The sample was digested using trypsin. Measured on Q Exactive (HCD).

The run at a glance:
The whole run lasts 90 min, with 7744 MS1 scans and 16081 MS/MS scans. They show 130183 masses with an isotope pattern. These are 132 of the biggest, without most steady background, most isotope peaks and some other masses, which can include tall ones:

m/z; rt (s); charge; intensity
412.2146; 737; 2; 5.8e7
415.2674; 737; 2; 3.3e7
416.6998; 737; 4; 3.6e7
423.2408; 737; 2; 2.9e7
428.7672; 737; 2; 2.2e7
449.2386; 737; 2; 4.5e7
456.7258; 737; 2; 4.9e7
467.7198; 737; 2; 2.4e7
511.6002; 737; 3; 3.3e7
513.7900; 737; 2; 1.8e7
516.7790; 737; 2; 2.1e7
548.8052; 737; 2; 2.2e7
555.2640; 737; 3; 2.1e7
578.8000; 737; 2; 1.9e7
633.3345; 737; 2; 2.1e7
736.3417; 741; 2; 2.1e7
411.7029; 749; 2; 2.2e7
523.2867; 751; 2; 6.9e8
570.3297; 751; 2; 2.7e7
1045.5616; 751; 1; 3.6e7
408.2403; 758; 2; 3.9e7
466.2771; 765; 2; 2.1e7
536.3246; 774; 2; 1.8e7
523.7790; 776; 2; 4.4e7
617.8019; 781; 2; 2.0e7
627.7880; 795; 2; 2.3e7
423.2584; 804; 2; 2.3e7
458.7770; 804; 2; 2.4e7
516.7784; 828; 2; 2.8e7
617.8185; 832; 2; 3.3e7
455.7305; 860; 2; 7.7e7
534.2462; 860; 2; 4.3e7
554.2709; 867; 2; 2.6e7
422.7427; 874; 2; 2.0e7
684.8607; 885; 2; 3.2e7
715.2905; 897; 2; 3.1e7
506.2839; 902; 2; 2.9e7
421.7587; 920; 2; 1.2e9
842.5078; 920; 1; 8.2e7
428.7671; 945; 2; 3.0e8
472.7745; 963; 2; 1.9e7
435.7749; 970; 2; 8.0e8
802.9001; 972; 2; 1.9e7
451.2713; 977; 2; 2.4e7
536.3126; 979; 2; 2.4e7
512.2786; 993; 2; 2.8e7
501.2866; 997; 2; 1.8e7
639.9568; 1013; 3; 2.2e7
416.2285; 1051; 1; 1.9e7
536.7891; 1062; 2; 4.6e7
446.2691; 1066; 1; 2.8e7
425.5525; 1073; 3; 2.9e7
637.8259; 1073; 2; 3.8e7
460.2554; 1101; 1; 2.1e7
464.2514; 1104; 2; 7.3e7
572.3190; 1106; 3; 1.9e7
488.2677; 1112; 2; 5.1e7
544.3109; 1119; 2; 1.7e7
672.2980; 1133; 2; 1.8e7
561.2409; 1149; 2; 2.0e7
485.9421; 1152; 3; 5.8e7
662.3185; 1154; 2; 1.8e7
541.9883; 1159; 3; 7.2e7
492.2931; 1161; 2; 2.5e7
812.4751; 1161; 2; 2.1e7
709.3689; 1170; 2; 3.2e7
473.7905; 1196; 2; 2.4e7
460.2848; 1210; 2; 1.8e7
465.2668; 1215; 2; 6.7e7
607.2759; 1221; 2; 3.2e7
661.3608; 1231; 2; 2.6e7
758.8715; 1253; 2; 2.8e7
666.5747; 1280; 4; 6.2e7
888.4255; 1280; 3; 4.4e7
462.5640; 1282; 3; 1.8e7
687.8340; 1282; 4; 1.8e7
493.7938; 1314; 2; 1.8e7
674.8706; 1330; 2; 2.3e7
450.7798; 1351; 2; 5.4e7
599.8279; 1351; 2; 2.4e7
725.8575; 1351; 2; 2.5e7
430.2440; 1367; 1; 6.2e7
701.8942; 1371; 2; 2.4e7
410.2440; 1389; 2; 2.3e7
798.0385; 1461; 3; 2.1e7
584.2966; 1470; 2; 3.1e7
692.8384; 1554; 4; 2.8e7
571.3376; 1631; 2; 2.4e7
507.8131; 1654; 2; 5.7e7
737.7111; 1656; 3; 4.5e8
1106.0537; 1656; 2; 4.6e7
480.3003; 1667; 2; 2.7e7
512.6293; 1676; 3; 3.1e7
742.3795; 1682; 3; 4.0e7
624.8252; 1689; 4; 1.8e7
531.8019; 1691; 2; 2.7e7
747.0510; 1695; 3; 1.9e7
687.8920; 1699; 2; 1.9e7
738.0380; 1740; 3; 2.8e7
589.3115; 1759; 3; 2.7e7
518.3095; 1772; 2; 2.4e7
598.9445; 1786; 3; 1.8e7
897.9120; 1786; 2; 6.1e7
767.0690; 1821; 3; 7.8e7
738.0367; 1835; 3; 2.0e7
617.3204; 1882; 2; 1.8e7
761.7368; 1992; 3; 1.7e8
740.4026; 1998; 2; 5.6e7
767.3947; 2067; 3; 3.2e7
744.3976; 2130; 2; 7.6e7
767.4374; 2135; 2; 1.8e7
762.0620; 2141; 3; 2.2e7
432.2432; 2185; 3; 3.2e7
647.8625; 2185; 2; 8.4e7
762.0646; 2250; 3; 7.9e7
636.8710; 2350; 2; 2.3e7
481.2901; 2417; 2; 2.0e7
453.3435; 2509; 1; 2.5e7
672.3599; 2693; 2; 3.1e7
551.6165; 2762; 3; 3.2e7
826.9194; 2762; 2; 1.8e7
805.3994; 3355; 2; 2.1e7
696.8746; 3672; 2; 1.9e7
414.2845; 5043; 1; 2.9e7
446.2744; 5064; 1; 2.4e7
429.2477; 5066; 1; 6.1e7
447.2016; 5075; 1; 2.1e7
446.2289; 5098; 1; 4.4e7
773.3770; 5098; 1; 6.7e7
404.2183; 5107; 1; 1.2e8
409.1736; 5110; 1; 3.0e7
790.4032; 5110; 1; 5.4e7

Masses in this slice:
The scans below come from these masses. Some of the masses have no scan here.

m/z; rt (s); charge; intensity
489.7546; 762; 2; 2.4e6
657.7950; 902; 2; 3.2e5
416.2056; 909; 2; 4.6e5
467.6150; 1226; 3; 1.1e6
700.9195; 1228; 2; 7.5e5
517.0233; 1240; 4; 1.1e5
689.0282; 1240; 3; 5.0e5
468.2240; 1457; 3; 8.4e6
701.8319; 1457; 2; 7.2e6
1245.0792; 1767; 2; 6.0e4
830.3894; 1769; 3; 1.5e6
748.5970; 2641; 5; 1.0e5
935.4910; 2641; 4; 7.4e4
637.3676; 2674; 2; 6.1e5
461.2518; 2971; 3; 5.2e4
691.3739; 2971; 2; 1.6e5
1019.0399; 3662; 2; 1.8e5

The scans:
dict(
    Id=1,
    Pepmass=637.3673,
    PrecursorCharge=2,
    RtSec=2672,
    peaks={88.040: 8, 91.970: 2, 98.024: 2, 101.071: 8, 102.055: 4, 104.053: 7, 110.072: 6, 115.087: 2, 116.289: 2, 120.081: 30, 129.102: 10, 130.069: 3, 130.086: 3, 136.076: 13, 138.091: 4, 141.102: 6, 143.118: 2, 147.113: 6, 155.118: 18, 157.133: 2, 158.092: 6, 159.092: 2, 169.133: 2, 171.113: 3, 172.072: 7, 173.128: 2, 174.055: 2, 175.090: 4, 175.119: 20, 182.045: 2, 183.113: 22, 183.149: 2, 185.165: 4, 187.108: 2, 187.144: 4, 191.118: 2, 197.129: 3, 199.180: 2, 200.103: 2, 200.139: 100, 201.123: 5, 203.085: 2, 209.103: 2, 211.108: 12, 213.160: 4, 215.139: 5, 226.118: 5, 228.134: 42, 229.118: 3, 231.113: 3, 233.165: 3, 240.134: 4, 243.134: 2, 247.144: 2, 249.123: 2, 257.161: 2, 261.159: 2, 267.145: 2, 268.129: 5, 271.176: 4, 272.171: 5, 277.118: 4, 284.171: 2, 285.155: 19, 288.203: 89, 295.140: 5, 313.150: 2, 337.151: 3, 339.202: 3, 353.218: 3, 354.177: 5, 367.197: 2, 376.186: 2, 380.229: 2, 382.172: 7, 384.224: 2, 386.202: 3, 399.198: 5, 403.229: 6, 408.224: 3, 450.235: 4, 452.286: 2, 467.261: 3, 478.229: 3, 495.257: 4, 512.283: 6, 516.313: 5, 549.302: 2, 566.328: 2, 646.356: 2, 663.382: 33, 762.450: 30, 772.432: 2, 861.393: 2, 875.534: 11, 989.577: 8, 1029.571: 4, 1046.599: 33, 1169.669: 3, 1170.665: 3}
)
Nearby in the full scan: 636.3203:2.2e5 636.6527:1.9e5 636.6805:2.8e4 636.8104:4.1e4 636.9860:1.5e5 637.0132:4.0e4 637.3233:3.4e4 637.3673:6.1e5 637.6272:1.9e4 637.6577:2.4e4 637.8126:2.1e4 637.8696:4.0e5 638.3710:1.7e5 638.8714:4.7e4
Possible sequences:
1) NLGNLVFIDLR, 99%
Interpreted peaks: 200.139 [a_2], 288.203 [y_2], 228.134 [b_2], 1046.599 [y_9], 663.382 [y_5], 120.081 [Imm-F], 762.450 [y_6], 175.119 [y_1], 285.155 [b_3], 211.108 [b_2-NH3], 875.534 [y_7], 88.040 [Imm-D], 989.577 [y_8], 172.072 [internal-GN], 382.172 [b_4-NH3], 403.229 [y_3], 512.283 [b_5], 158.092 [y_1-NH3], 516.313 [y_4], 201.123 [internal-ID-CO], 399.198 [b_4], 268.129 [b_3-NH3], 185.165 [internal-LV-CO], 1029.571 [y_9-NH3], 271.176 [y_2-NH3], 495.257 [b_5-NH3], 213.160 [internal-LV], 171.113 [internal-LG], 229.118 [internal-ID], 386.202 [y_3-NH3], 233.165 [internal-FI-CO], 384.224 [internal-GNLV], 376.186 [internal-FID], 646.356 [y_5-NH3], 247.144 [internal-VF], 267.145 [b_3-H2O], 143.118 [internal-LG-CO], 257.161 [a_3], 261.159 [internal-FI]

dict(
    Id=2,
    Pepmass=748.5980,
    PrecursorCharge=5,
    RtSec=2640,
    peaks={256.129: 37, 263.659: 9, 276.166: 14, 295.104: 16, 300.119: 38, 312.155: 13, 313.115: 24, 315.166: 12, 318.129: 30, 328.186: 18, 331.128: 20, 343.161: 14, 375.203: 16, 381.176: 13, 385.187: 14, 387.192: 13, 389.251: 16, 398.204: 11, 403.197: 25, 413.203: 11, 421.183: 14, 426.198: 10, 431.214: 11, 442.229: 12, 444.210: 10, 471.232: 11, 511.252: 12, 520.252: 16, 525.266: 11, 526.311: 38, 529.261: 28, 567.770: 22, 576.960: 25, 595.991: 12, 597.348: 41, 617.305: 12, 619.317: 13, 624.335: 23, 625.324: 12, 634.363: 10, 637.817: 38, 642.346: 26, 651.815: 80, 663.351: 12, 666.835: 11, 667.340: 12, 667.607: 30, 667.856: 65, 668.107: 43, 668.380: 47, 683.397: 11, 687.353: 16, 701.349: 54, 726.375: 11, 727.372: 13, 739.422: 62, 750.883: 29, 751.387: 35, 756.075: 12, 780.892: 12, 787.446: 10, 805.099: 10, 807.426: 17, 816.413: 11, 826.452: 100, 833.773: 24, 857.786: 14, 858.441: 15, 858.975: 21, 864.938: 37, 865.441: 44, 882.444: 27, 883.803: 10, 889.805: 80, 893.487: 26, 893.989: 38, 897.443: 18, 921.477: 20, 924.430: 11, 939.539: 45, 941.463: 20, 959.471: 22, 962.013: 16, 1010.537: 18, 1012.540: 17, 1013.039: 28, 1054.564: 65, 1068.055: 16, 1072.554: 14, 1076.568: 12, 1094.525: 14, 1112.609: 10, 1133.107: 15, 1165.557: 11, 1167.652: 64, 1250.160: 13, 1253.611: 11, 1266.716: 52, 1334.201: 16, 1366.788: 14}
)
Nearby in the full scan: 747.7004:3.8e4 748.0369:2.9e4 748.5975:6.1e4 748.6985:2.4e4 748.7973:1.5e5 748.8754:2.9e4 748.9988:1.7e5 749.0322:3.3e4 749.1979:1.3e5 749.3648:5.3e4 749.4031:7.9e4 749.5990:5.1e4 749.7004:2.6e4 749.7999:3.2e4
Possible sequences:
1) VVENSITDTLPASFLQTHPDAHVVLDLSAAAHLTR, 99%
Interpreted peaks: 826.452 [y_8], 889.805 [y_25+++], 1054.564 [y_10], 1167.652 [y_11], 739.422 [y_7], 1266.716 [y_12], 668.380 [y_6], 939.539 [y_9], 597.348 [y_5], 526.311 [y_4], 893.989 [y_17++ isotope], 300.119 [internal-TDT-H2O], 256.129 [internal-PAS], 318.129 [internal-TDT], 1013.039 [y_19++ isotope], 529.261 [b_5], 893.487 [y_17++], 642.346 [b_6], 403.197 [internal-PASF], 833.773 [y_23+++], 624.335 [b_6-H2O], 959.471 [b_9], 941.463 [b_9-H2O], 328.186 [b_3], 1012.540 [y_19++], 520.252 [internal-PDAHV], 389.251 [y_3], 1068.055 [y_20-NH3++], 1334.201 [y_25++], 962.013 [y_18++], 1133.107 [y_21++], 421.183 [internal-HPDA], 276.166 [y_2], 1072.554 [b_10], 343.161 [internal-VEN], 1250.160 [y_23++], 619.317 [internal-PDAHVV], 511.252 [b_5-H2O], 442.229 [b_4], 315.166 [internal-NSI], 625.324 [b_6-NH3], 595.991 [y_17+++], 1076.568 [y_20++], 683.397 [y_13++], 431.214 [internal-ITDT], 726.375 [b_7-NH3], 787.446 [y_15++], 444.210 [internal-ENSI], 263.659 [y_4++]

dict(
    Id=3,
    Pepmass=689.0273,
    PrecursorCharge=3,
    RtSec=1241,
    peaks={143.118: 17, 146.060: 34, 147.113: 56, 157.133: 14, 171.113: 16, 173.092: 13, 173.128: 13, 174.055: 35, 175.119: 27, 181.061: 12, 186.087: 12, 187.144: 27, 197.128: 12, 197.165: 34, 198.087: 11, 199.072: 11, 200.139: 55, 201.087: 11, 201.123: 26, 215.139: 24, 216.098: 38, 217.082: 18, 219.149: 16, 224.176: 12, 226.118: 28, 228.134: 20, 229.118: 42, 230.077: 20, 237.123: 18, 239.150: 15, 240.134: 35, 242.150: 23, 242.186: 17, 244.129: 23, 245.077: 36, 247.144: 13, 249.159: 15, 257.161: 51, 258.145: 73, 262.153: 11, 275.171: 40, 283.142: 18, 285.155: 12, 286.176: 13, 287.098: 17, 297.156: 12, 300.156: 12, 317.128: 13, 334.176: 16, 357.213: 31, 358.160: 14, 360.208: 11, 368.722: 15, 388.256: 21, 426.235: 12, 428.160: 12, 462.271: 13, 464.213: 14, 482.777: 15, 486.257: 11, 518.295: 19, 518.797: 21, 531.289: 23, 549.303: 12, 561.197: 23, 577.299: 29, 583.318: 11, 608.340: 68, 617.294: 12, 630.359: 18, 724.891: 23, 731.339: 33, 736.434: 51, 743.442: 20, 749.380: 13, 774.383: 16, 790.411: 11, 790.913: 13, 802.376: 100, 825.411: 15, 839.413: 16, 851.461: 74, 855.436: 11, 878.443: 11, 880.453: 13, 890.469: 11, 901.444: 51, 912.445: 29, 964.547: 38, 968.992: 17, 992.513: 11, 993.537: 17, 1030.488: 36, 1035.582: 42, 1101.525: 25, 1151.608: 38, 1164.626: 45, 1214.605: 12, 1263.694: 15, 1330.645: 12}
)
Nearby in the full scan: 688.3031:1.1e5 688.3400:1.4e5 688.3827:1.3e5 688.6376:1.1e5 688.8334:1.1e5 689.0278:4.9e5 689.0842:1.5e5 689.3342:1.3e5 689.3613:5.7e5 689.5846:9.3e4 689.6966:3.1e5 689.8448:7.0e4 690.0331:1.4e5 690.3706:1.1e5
Possible sequences:
1) KIDEMGGAVEAIDKGYIQK, 99%
Interpreted peaks: 802.376 [b_8], 851.461 [y_7], 258.145 [y_2-NH3], 608.340 [y_5], 147.113 [y_1], 736.434 [y_6], 257.161 [y_2-H2O], 901.444 [b_9], 1164.626 [y_10], 1035.582 [y_9], 229.118 [internal-ID], 275.171 [y_2], 964.547 [y_8], 245.077 [internal-DE], 1030.488 [b_10], 731.339 [b_7], 357.213 [b_3], 912.445 [y_17++], 201.123 [internal-ID-CO], 1101.525 [b_11], 242.150 [internal-IQ], 244.129 [internal-DK], 724.891 [y_14++], 388.256 [y_3], 518.797 [y_9++ isotope], 228.134 [internal-GAV], 518.295 [y_9++], 217.082 [internal-DE-CO], 968.992 [y_18++], 143.118 [internal-AV-CO], 242.186 [b_2], 774.383 [a_8], 334.176 [internal-GYI], 839.413 [b_16++], 171.113 [internal-AV], 368.722 [y_6++], 1263.694 [y_11], 482.777 [y_8++], 464.213 [internal-DKGY], 358.160 [internal-IDE], 317.128 [internal-MGGA], 173.092 [internal-EA-CO], 462.271 [internal-KGYI], 790.913 [y_15++ isotope], 617.294 [b_5], 224.176 [b_2-H2O], 285.155 [internal-GGAV], 300.156 [internal-AVE], 426.235 [y_7++], 186.087 [internal-GGA], 1214.605 [b_12], 360.208 [y_6-NH3++], 201.087 [internal-EA], 790.411 [y_15++], 486.257 [b_4]

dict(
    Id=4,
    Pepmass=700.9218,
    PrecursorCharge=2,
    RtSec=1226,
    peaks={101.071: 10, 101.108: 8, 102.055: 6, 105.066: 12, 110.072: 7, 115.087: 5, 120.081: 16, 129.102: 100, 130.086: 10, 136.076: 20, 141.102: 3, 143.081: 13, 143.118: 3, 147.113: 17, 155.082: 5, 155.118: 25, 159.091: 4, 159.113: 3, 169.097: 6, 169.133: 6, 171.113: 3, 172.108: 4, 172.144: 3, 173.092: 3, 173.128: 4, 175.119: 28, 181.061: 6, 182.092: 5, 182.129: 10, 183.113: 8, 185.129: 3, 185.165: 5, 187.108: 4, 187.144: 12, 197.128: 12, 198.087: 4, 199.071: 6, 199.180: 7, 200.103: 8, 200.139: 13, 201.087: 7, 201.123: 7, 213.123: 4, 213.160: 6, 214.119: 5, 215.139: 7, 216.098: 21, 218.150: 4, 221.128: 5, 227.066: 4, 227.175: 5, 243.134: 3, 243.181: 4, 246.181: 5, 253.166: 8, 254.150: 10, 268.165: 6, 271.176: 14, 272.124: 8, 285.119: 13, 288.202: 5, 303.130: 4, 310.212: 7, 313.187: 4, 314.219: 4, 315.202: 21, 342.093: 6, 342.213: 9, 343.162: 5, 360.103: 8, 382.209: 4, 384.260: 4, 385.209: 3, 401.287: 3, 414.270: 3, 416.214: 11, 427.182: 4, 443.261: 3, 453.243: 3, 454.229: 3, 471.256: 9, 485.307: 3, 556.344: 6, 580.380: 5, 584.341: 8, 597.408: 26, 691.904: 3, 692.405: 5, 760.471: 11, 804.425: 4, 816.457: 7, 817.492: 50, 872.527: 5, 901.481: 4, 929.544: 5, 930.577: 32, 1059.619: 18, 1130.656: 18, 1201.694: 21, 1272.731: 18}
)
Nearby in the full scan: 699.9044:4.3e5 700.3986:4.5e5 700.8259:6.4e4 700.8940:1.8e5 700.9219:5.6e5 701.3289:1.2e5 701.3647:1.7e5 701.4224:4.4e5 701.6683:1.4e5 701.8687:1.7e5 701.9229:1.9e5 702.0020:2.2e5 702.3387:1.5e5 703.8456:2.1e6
Possible sequences:
1) KAAAELGYPVIIR, 99%
Interpreted peaks: 817.492 [y_7], 930.577 [y_8], 175.119 [y_1], 597.408 [y_5], 1201.694 [y_11], 136.076 [Imm-Y], 1059.619 [y_9], 1130.656 [y_10], 1272.731 [y_12], 271.176 [b_3], 200.139 [b_2], 143.081 [internal-AA], 197.128 [internal-PV], 760.471 [y_6], 182.129 [b_2-H2O], 254.150 [b_3-NH3], 471.256 [b_5], 342.213 [b_4], 253.166 [b_3-H2O], 101.108 [a_1], 272.124 [internal-AAE], 584.341 [b_6], 183.113 [b_2-NH3], 199.180 [internal-II-CO], 201.087 [internal-AE], 310.212 [internal-PVI], 215.139 [internal-EL-CO], 213.160 [internal-VI], 169.133 [internal-PV-CO], 556.344 [a_6], 102.055 [Imm-E], 185.165 [internal-VI-CO], 227.175 [internal-II], 115.087 [internal-AA-CO], 343.162 [internal-AAAE], 214.119 [internal-AAA], 288.202 [y_2], 580.380 [y_5-NH3], 692.405 [parent-NH3++], 243.181 [a_3], 804.425 [b_8], 901.481 [b_9], 314.219 [a_4], 384.260 [y_3-NH3], 385.209 [internal-AAEL], 401.287 [y_3], 453.243 [b_5-H2O], 171.113 [internal-LG], 173.092 [internal-AE-CO], 454.229 [b_5-NH3], 143.118 [internal-LG-CO], 443.261 [a_5], 243.134 [internal-EL], 172.144 [a_2]

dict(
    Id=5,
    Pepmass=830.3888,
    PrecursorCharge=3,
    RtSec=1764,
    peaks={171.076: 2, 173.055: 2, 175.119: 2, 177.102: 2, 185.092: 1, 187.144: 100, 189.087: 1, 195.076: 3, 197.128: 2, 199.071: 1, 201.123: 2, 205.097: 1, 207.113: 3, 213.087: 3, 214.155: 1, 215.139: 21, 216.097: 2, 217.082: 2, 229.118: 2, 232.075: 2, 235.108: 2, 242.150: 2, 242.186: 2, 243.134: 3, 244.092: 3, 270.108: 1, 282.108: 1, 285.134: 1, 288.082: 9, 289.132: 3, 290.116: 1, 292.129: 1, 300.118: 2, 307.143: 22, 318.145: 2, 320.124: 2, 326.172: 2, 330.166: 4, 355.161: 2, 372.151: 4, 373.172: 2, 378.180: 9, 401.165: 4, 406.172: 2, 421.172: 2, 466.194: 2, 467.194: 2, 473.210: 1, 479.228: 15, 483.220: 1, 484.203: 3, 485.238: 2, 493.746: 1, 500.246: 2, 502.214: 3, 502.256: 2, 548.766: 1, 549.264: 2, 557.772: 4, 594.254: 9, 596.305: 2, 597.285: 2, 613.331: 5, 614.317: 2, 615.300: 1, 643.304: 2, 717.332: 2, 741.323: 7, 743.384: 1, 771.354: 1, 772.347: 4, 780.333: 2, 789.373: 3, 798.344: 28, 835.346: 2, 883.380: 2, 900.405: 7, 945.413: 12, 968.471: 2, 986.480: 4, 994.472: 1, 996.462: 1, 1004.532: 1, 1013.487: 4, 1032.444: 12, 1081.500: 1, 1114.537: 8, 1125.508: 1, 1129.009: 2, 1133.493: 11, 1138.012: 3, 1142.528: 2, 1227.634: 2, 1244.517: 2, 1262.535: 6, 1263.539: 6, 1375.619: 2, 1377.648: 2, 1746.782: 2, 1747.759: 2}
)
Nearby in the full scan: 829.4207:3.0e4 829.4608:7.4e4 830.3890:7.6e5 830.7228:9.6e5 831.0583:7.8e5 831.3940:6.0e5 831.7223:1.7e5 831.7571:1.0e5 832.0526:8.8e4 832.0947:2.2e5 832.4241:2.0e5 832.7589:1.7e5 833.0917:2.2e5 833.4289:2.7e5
Possible sequences:
1) TIDGDLKNEQIETSFGFDTAC[Carbamidomethyl]K, 99%
Interpreted peaks: 187.144 [a_2], 798.344 [y_7], 307.143 [y_2], 215.139 [b_2], 479.228 [y_4], 1032.444 [y_9], 945.413 [y_8], 1133.493 [y_10], 594.254 [y_5], 288.082 [internal-DGD], 378.180 [y_3], 1114.537 [b_10], 741.323 [y_6], 1263.539 [y_11 isotope], 1262.535 [y_11], 557.772 [b_10++], 986.480 [b_9], 330.166 [b_3], 401.165 [internal-IDGD], 372.151 [internal-NEQ], 243.134 [internal-IE], 502.214 [b_5], 289.132 [y_2-H2O], 1138.012 [y_20++], 207.113 [internal-SF-CO], 484.203 [b_5-H2O], 244.092 [internal-NE], 197.128 [b_2-H2O], 1244.517 [y_11-H2O], 1375.619 [y_12], 242.186 [internal-LK], 597.285 [b_6-H2O], 467.194 [internal-FGFD], 171.076 [internal-TS-H2O], 500.246 [internal-KNEQ], 216.097 [internal-NE-CO], 1129.009 [y_20-H2O++], 549.264 [b_10-NH3++], 173.055 [internal-DG], 235.108 [internal-SF], 229.118 [internal-ID], 968.471 [b_9-H2O], 614.317 [b_11++], 485.238 [internal-NEQI], 217.082 [internal-DT], 177.102 [internal-FG-CO], 201.123 [internal-ID-CO], 780.333 [y_7-H2O], 232.075 [internal-AC[Carbamidomethyl]], 320.124 [internal-GFD], 242.150 [internal-QI], 421.172 [internal-GFDT], 205.097 [internal-FG], 994.472 [y_17++], 290.116 [y_2-NH3], 214.155 [internal-QI-CO], 189.087 [internal-TS], 615.300 [b_6], 199.071 [internal-DT-H2O], 292.129 [internal-SFG], 493.746 [b_9++], 548.766 [b_10-H2O++], 473.210 [y_8++]

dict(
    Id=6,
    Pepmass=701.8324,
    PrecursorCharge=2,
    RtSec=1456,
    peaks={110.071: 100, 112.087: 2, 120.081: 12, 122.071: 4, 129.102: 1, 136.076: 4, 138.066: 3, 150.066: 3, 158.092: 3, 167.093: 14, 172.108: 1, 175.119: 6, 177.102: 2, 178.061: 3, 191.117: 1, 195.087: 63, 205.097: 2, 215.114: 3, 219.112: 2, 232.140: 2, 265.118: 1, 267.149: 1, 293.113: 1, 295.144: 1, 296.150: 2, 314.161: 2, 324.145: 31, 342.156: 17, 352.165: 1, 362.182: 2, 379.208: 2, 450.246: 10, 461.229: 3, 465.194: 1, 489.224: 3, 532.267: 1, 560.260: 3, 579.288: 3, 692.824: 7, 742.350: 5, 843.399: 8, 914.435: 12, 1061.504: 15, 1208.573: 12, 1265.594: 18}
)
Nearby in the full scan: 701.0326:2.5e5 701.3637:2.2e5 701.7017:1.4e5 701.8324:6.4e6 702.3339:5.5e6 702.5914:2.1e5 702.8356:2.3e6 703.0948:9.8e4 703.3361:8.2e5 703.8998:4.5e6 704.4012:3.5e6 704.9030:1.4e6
Possible sequences:
1) HGFFATYEAFGR, 99%
Interpreted peaks: 110.071 [Imm-H], 195.087 [b_2], 324.145 [b_3-H2O], 1265.594 [y_11], 342.156 [b_3], 1061.504 [y_9], 167.093 [a_2], 120.081 [Imm-F], 1208.573 [y_10], 914.435 [y_8], 450.246 [y_4], 843.399 [y_7], 692.824 [parent-H2O++], 175.119 [y_1], 742.350 [y_6], 136.076 [Imm-Y], 489.224 [b_4], 461.229 [a_4], 158.092 [y_1-NH3], 560.260 [b_5], 579.288 [y_5], 215.114 [y_2-NH3], 362.182 [y_3-NH3], 232.140 [y_2], 314.161 [a_3], 379.208 [y_3], 112.087 [Imm-R-NH3], 177.102 [internal-GF-CO], 205.097 [internal-GF], 219.112 [internal-FA], 265.118 [internal-TY], 352.165 [internal-GFF], 293.113 [internal-YE], 191.117 [internal-FA-CO], 532.267 [a_5], 267.149 [internal-FF-CO], 295.144 [internal-FF]

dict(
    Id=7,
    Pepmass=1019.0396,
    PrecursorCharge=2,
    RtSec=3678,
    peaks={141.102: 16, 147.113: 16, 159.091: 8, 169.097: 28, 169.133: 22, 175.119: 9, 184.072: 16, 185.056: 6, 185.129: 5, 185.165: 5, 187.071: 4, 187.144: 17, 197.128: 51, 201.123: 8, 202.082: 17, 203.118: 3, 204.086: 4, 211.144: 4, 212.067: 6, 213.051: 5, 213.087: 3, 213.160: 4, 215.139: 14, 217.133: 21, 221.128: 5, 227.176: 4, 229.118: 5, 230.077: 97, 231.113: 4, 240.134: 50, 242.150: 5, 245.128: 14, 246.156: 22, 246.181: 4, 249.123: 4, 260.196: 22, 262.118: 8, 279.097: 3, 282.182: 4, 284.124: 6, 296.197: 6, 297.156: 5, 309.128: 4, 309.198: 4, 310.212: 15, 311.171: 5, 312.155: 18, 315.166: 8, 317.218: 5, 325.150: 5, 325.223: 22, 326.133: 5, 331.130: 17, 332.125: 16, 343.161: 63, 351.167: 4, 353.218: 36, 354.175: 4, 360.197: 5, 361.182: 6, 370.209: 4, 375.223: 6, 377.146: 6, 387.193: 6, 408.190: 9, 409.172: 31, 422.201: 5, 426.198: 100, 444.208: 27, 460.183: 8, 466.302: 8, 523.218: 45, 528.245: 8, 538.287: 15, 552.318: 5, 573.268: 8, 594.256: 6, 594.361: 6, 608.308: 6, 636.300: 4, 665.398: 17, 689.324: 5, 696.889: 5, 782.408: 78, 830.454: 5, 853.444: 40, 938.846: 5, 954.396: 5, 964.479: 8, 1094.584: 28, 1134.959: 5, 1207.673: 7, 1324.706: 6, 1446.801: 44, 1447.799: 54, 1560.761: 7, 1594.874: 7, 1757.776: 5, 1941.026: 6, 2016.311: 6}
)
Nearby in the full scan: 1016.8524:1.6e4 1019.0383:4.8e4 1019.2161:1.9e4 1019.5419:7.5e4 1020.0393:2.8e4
Possible sequences:
1) NDLTFPAAILQAPFYDLK, 99%
Interpreted peaks: 426.198 [b_4-H2O], 230.077 [b_2], 782.408 [y_6], 343.161 [b_3], 1447.799 [y_13 isotope], 197.128 [internal-LT-H2O], 240.134 [internal-PAA], 523.218 [internal-PFYD], 1446.801 [y_13], 853.444 [y_7], 353.218 [internal-PAAI], 169.097 [internal-PA], 1094.584 [y_9], 444.208 [b_4], 260.196 [y_2], 217.133 [internal-FP-CO], 187.144 [internal-LT-CO], 202.082 [a_2], 141.102 [internal-PA-CO], 147.113 [y_1], 538.287 [y_4], 215.139 [internal-LT], 245.128 [internal-FP], 408.190 [internal-PFY], 201.123 [internal-DL-CO], 573.268 [b_5-H2O], 964.479 [y_8-NH3], 315.166 [a_3], 466.302 [internal-PAAIL], 1207.673 [y_10], 594.361 [internal-PAAILQ], 212.067 [b_2-H2O], 375.223 [y_3], 242.150 [internal-LQ], 325.150 [b_3-H2O], 221.128 [internal-TF-CO], 229.118 [internal-DL], 326.133 [b_3-NH3], 185.129 [internal-AI], 297.156 [internal-QAP], 213.051 [b_2-NH3], 231.113 [internal-TF-H2O], 636.300 [internal-PFYDL], 249.123 [internal-TF], 227.176 [internal-IL], 279.097 [internal-YD]

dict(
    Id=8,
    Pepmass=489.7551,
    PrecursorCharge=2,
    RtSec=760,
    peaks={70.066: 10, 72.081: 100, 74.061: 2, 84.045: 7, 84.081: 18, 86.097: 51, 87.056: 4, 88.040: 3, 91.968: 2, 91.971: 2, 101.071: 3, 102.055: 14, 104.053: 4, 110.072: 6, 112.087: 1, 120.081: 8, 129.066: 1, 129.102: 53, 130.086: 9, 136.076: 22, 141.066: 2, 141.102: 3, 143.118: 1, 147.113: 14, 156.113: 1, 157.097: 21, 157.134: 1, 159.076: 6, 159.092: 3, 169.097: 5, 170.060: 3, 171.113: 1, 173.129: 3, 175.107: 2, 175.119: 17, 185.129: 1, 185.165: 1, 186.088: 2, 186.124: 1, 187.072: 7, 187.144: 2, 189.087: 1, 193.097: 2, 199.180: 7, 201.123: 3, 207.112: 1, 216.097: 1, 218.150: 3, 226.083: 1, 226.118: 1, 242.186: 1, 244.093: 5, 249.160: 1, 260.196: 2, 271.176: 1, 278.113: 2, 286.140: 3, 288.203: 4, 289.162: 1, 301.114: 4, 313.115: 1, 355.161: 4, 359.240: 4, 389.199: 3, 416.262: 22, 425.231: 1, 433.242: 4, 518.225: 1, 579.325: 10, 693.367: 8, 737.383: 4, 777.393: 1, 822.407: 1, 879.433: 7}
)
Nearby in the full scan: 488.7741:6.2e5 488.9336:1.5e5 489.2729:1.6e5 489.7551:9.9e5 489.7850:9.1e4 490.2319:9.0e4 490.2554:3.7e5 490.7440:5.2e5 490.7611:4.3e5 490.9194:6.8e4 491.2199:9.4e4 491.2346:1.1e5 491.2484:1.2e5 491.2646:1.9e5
Possible sequences:
1) VGENYGAIR, 99%
Interpreted peaks: 72.081 [Imm-V], 129.102 [a_2], 86.097 [Imm-L/I], 416.262 [y_4], 136.076 [Imm-Y], 157.097 [b_2], 175.119 [y_1], 102.055 [Imm-E], 579.325 [y_5], 693.367 [y_6], 879.433 [y_8], 84.045 [Imm-E-H2O], 187.072 [internal-GE], 159.076 [internal-GE-CO], 244.093 [internal-EN], 288.203 [y_2], 87.056 [Imm-N], 301.114 [internal-GEN], 359.240 [y_3], 101.071 [internal-GA-CO], 286.140 [b_3], 278.113 [internal-NY], 226.083 [internal-EN-H2O], 822.407 [y_7], 157.134 [internal-AI-CO], 185.129 [internal-AI], 271.176 [y_2-NH3], 216.097 [internal-EN-CO], 129.066 [internal-GA], 112.087 [Imm-R-NH3]

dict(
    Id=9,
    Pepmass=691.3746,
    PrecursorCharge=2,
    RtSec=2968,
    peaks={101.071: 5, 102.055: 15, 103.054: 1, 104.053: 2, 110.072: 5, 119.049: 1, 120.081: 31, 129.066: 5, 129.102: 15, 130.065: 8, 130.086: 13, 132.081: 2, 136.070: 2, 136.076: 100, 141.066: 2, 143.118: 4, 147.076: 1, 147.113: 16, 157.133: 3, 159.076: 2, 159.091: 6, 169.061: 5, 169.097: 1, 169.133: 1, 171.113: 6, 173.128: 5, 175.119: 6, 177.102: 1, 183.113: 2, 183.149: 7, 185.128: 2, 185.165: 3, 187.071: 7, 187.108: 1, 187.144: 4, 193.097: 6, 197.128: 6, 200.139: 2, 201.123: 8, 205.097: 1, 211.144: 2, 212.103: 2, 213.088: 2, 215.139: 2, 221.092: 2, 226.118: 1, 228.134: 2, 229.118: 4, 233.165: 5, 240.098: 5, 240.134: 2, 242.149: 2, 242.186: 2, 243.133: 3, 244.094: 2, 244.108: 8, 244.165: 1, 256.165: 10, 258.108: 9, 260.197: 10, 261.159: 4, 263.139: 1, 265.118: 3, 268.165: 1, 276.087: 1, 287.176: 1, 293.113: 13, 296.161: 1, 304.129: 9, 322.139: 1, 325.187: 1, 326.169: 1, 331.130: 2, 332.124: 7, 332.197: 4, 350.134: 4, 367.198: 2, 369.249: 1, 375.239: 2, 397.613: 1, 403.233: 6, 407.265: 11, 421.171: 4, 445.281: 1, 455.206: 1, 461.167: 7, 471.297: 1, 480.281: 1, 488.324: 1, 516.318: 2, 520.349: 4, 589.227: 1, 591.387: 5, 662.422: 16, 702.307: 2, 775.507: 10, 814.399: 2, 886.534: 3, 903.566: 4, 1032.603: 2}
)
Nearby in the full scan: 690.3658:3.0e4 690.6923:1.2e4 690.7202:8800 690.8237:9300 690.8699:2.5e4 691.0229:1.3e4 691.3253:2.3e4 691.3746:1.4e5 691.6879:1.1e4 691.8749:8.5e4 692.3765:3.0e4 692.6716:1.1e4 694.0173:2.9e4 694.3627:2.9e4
Possible sequences:
1) EGYEQIAALFLK, 99%
Interpreted peaks: 136.076 [Imm-Y], 120.081 [Imm-F], 662.422 [y_6], 147.113 [y_1], 129.102 [y_1-H2O], 102.055 [a_1], 293.113 [internal-YE], 130.086 [y_1-NH3], 407.265 [y_3], 260.197 [y_2], 256.165 [internal-IAA], 775.507 [y_7], 258.108 [internal-EQ], 187.071 [b_2], 461.167 [b_4-H2O], 332.124 [b_3-H2O], 193.097 [internal-GY-CO], 403.233 [internal-AALF], 169.061 [b_2-H2O], 101.071 [Imm-Q], 240.098 [internal-EQ-H2O], 591.387 [y_5], 233.165 [internal-LF-CO], 421.171 [internal-YEQ], 350.134 [b_3], 903.566 [y_8], 520.349 [y_4], 261.159 [internal-LF], 332.197 [internal-ALF], 265.118 [internal-YE-CO], 157.133 [internal-IA-CO], 886.534 [y_8-NH3], 185.128 [internal-IA], 242.149 [internal-QI], 242.186 [y_2-H2O], 702.307 [b_6-H2O], 221.092 [internal-GY], 1032.603 [y_9], 159.076 [a_2], 445.281 [internal-ALFL], 589.227 [b_5-H2O], 322.139 [a_3], 369.249 [internal-IAAL]

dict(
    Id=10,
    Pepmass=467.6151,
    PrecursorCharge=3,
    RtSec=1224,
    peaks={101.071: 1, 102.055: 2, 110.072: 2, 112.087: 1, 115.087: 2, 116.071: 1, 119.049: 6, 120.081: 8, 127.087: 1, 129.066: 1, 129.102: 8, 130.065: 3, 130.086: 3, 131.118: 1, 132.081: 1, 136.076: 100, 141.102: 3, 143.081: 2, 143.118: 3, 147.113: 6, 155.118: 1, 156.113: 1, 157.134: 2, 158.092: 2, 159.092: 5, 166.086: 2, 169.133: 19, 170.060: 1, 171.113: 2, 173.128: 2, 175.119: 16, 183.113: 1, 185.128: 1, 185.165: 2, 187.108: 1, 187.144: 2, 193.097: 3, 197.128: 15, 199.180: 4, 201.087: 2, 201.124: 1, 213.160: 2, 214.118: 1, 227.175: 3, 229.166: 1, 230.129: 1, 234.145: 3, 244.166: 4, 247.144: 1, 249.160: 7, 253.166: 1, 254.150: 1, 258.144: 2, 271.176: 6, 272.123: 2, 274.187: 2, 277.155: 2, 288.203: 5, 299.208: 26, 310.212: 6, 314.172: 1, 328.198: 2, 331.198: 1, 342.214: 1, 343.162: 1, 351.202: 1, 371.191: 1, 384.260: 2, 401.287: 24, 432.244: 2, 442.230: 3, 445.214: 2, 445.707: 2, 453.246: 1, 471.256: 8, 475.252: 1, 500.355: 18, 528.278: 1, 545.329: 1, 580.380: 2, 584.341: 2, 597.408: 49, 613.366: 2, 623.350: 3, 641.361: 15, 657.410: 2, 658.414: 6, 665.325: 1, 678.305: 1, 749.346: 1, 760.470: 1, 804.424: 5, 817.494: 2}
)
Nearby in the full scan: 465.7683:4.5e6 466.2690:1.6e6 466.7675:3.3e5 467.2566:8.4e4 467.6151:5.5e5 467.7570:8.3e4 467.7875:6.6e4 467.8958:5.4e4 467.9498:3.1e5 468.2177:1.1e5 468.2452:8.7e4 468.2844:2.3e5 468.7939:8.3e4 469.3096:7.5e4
The same neutral mass as scan 4, in a different charge state and at about the same time. The peaks in common include scan 4's b_6, b_8, y_1, y_2, y_3, y_5, y_6 and y_7.
Possible sequences:
1) KAAAELGYPVIIR, 99%
Interpreted peaks: 136.076 [Imm-Y], 597.408 [y_5], 299.208 [y_5++], 401.287 [y_3], 169.133 [internal-PV-CO], 500.355 [y_4], 175.119 [y_1], 641.361 [b_7], 197.128 [internal-PV], 471.256 [b_5], 310.212 [internal-PVI], 271.176 [b_3], 288.203 [y_2], 804.424 [b_8], 199.180 [internal-II-CO], 143.118 [internal-LG-CO], 623.350 [b_7-H2O], 227.175 [internal-II], 102.055 [Imm-E], 201.087 [internal-AE], 613.366 [a_7], 213.160 [internal-VI], 817.494 [y_7], 384.260 [y_3-NH3], 158.092 [y_1-NH3], 171.113 [internal-LG], 272.123 [internal-AAE], 580.380 [y_5-NH3], 584.341 [b_6], 143.081 [internal-AA], 185.165 [internal-VI-CO], 115.087 [internal-AA-CO], 760.470 [y_6], 342.214 [b_4], 343.162 [internal-AAAE], 314.172 [internal-AEL], 254.150 [b_3-NH3], 253.166 [b_3-H2O], 214.118 [internal-AAA], 453.246 [b_5-H2O], 127.087 [b_3-H2O++], 183.113 [b_2-NH3], 112.087 [Imm-R-NH3], 371.191 [internal-AELG]

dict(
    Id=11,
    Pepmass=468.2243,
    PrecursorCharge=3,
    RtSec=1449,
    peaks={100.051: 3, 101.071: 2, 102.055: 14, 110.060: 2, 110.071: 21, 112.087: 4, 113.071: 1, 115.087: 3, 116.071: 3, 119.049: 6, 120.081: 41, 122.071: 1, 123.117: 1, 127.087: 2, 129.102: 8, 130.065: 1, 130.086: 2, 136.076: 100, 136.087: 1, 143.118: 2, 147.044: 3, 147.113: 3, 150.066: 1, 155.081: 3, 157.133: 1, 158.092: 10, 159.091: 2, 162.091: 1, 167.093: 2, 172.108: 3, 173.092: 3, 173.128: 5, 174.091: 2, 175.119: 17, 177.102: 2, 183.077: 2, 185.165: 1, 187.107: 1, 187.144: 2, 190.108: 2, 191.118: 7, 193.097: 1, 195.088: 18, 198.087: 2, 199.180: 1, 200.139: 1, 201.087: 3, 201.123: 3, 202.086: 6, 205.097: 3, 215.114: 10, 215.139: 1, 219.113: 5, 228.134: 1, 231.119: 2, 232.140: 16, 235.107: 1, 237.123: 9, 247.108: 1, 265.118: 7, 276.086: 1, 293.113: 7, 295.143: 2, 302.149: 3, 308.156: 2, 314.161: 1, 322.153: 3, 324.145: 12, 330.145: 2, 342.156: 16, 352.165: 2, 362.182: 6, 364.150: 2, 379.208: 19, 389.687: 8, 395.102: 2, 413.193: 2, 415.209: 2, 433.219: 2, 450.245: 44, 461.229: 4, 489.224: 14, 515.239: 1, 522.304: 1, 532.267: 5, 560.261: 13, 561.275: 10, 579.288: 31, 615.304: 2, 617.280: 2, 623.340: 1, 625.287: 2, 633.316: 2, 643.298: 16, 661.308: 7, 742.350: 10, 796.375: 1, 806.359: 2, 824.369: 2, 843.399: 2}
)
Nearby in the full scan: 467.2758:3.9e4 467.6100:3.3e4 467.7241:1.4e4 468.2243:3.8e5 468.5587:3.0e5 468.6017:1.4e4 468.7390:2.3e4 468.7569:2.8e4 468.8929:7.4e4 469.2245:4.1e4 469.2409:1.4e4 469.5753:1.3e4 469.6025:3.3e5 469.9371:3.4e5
The same neutral mass as scan 6, in a different charge state and at about the same time. Recurring here: scan 6's b_5, y_1, y_2, y_3, y_4, y_5, y_6 and y_7.
Possible sequences:
1) HGFFATYEAFGR, 99%
Interpreted peaks: 136.076 [Imm-Y], 450.245 [y_4], 120.081 [Imm-F], 579.288 [y_5], 110.071 [Imm-H], 379.208 [y_3], 195.088 [b_2], 175.119 [y_1], 342.156 [b_3], 643.298 [b_6-H2O], 232.140 [y_2], 102.055 [Imm-E], 489.224 [b_4], 560.261 [b_5], 324.145 [b_3-H2O], 742.350 [y_6], 561.275 [y_5-H2O], 215.114 [y_2-NH3], 158.092 [y_1-NH3], 237.123 [internal-TY-CO], 265.118 [internal-TY], 661.308 [b_6], 191.118 [internal-FA-CO], 293.113 [internal-YE], 362.182 [y_3-NH3], 219.113 [internal-FA], 532.267 [a_5], 461.229 [a_4], 112.087 [Imm-R-NH3], 155.081 [internal-AT-H2O], 201.087 [internal-EA], 173.092 [internal-AT], 322.153 [b_6-H2O++], 205.097 [internal-GF], 190.108 [y_3++], 806.359 [b_7-H2O], 843.399 [y_7], 352.165 [internal-GFF], 177.102 [internal-GF-CO], 633.316 [a_6], 364.150 [internal-YEA], 433.219 [y_4-NH3], 183.077 [internal-EA-H2O], 824.369 [b_7], 167.093 [a_2], 295.143 [internal-FF], 247.108 [internal-TY-H2O], 314.161 [a_3], 796.375 [a_7]

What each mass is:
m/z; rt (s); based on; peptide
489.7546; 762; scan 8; VGENYGAIR
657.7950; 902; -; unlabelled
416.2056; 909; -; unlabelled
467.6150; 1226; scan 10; KAAAELGYPVIIR
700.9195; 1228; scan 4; KAAAELGYPVIIR
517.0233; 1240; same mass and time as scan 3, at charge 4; KIDEMGGAVEAIDKGYIQK
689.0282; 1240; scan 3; KIDEMGGAVEAIDKGYIQK
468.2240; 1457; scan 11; HGFFATYEAFGR
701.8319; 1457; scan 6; HGFFATYEAFGR
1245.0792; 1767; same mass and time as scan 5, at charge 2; TIDGDLKNEQIETSFGFDTAC[Carbamidomethyl]K
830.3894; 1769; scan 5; TIDGDLKNEQIETSFGFDTAC[Carbamidomethyl]K
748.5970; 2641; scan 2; VVENSITDTLPASFLQTHPDAHVVLDLSAAAHLTR
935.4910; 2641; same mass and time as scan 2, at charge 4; VVENSITDTLPASFLQTHPDAHVVLDLSAAAHLTR
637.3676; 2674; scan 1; NLGNLVFIDLR
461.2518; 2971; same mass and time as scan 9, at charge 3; EGYEQIAALFLK
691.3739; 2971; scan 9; EGYEQIAALFLK
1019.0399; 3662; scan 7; NDLTFPAAILQAPFYDLK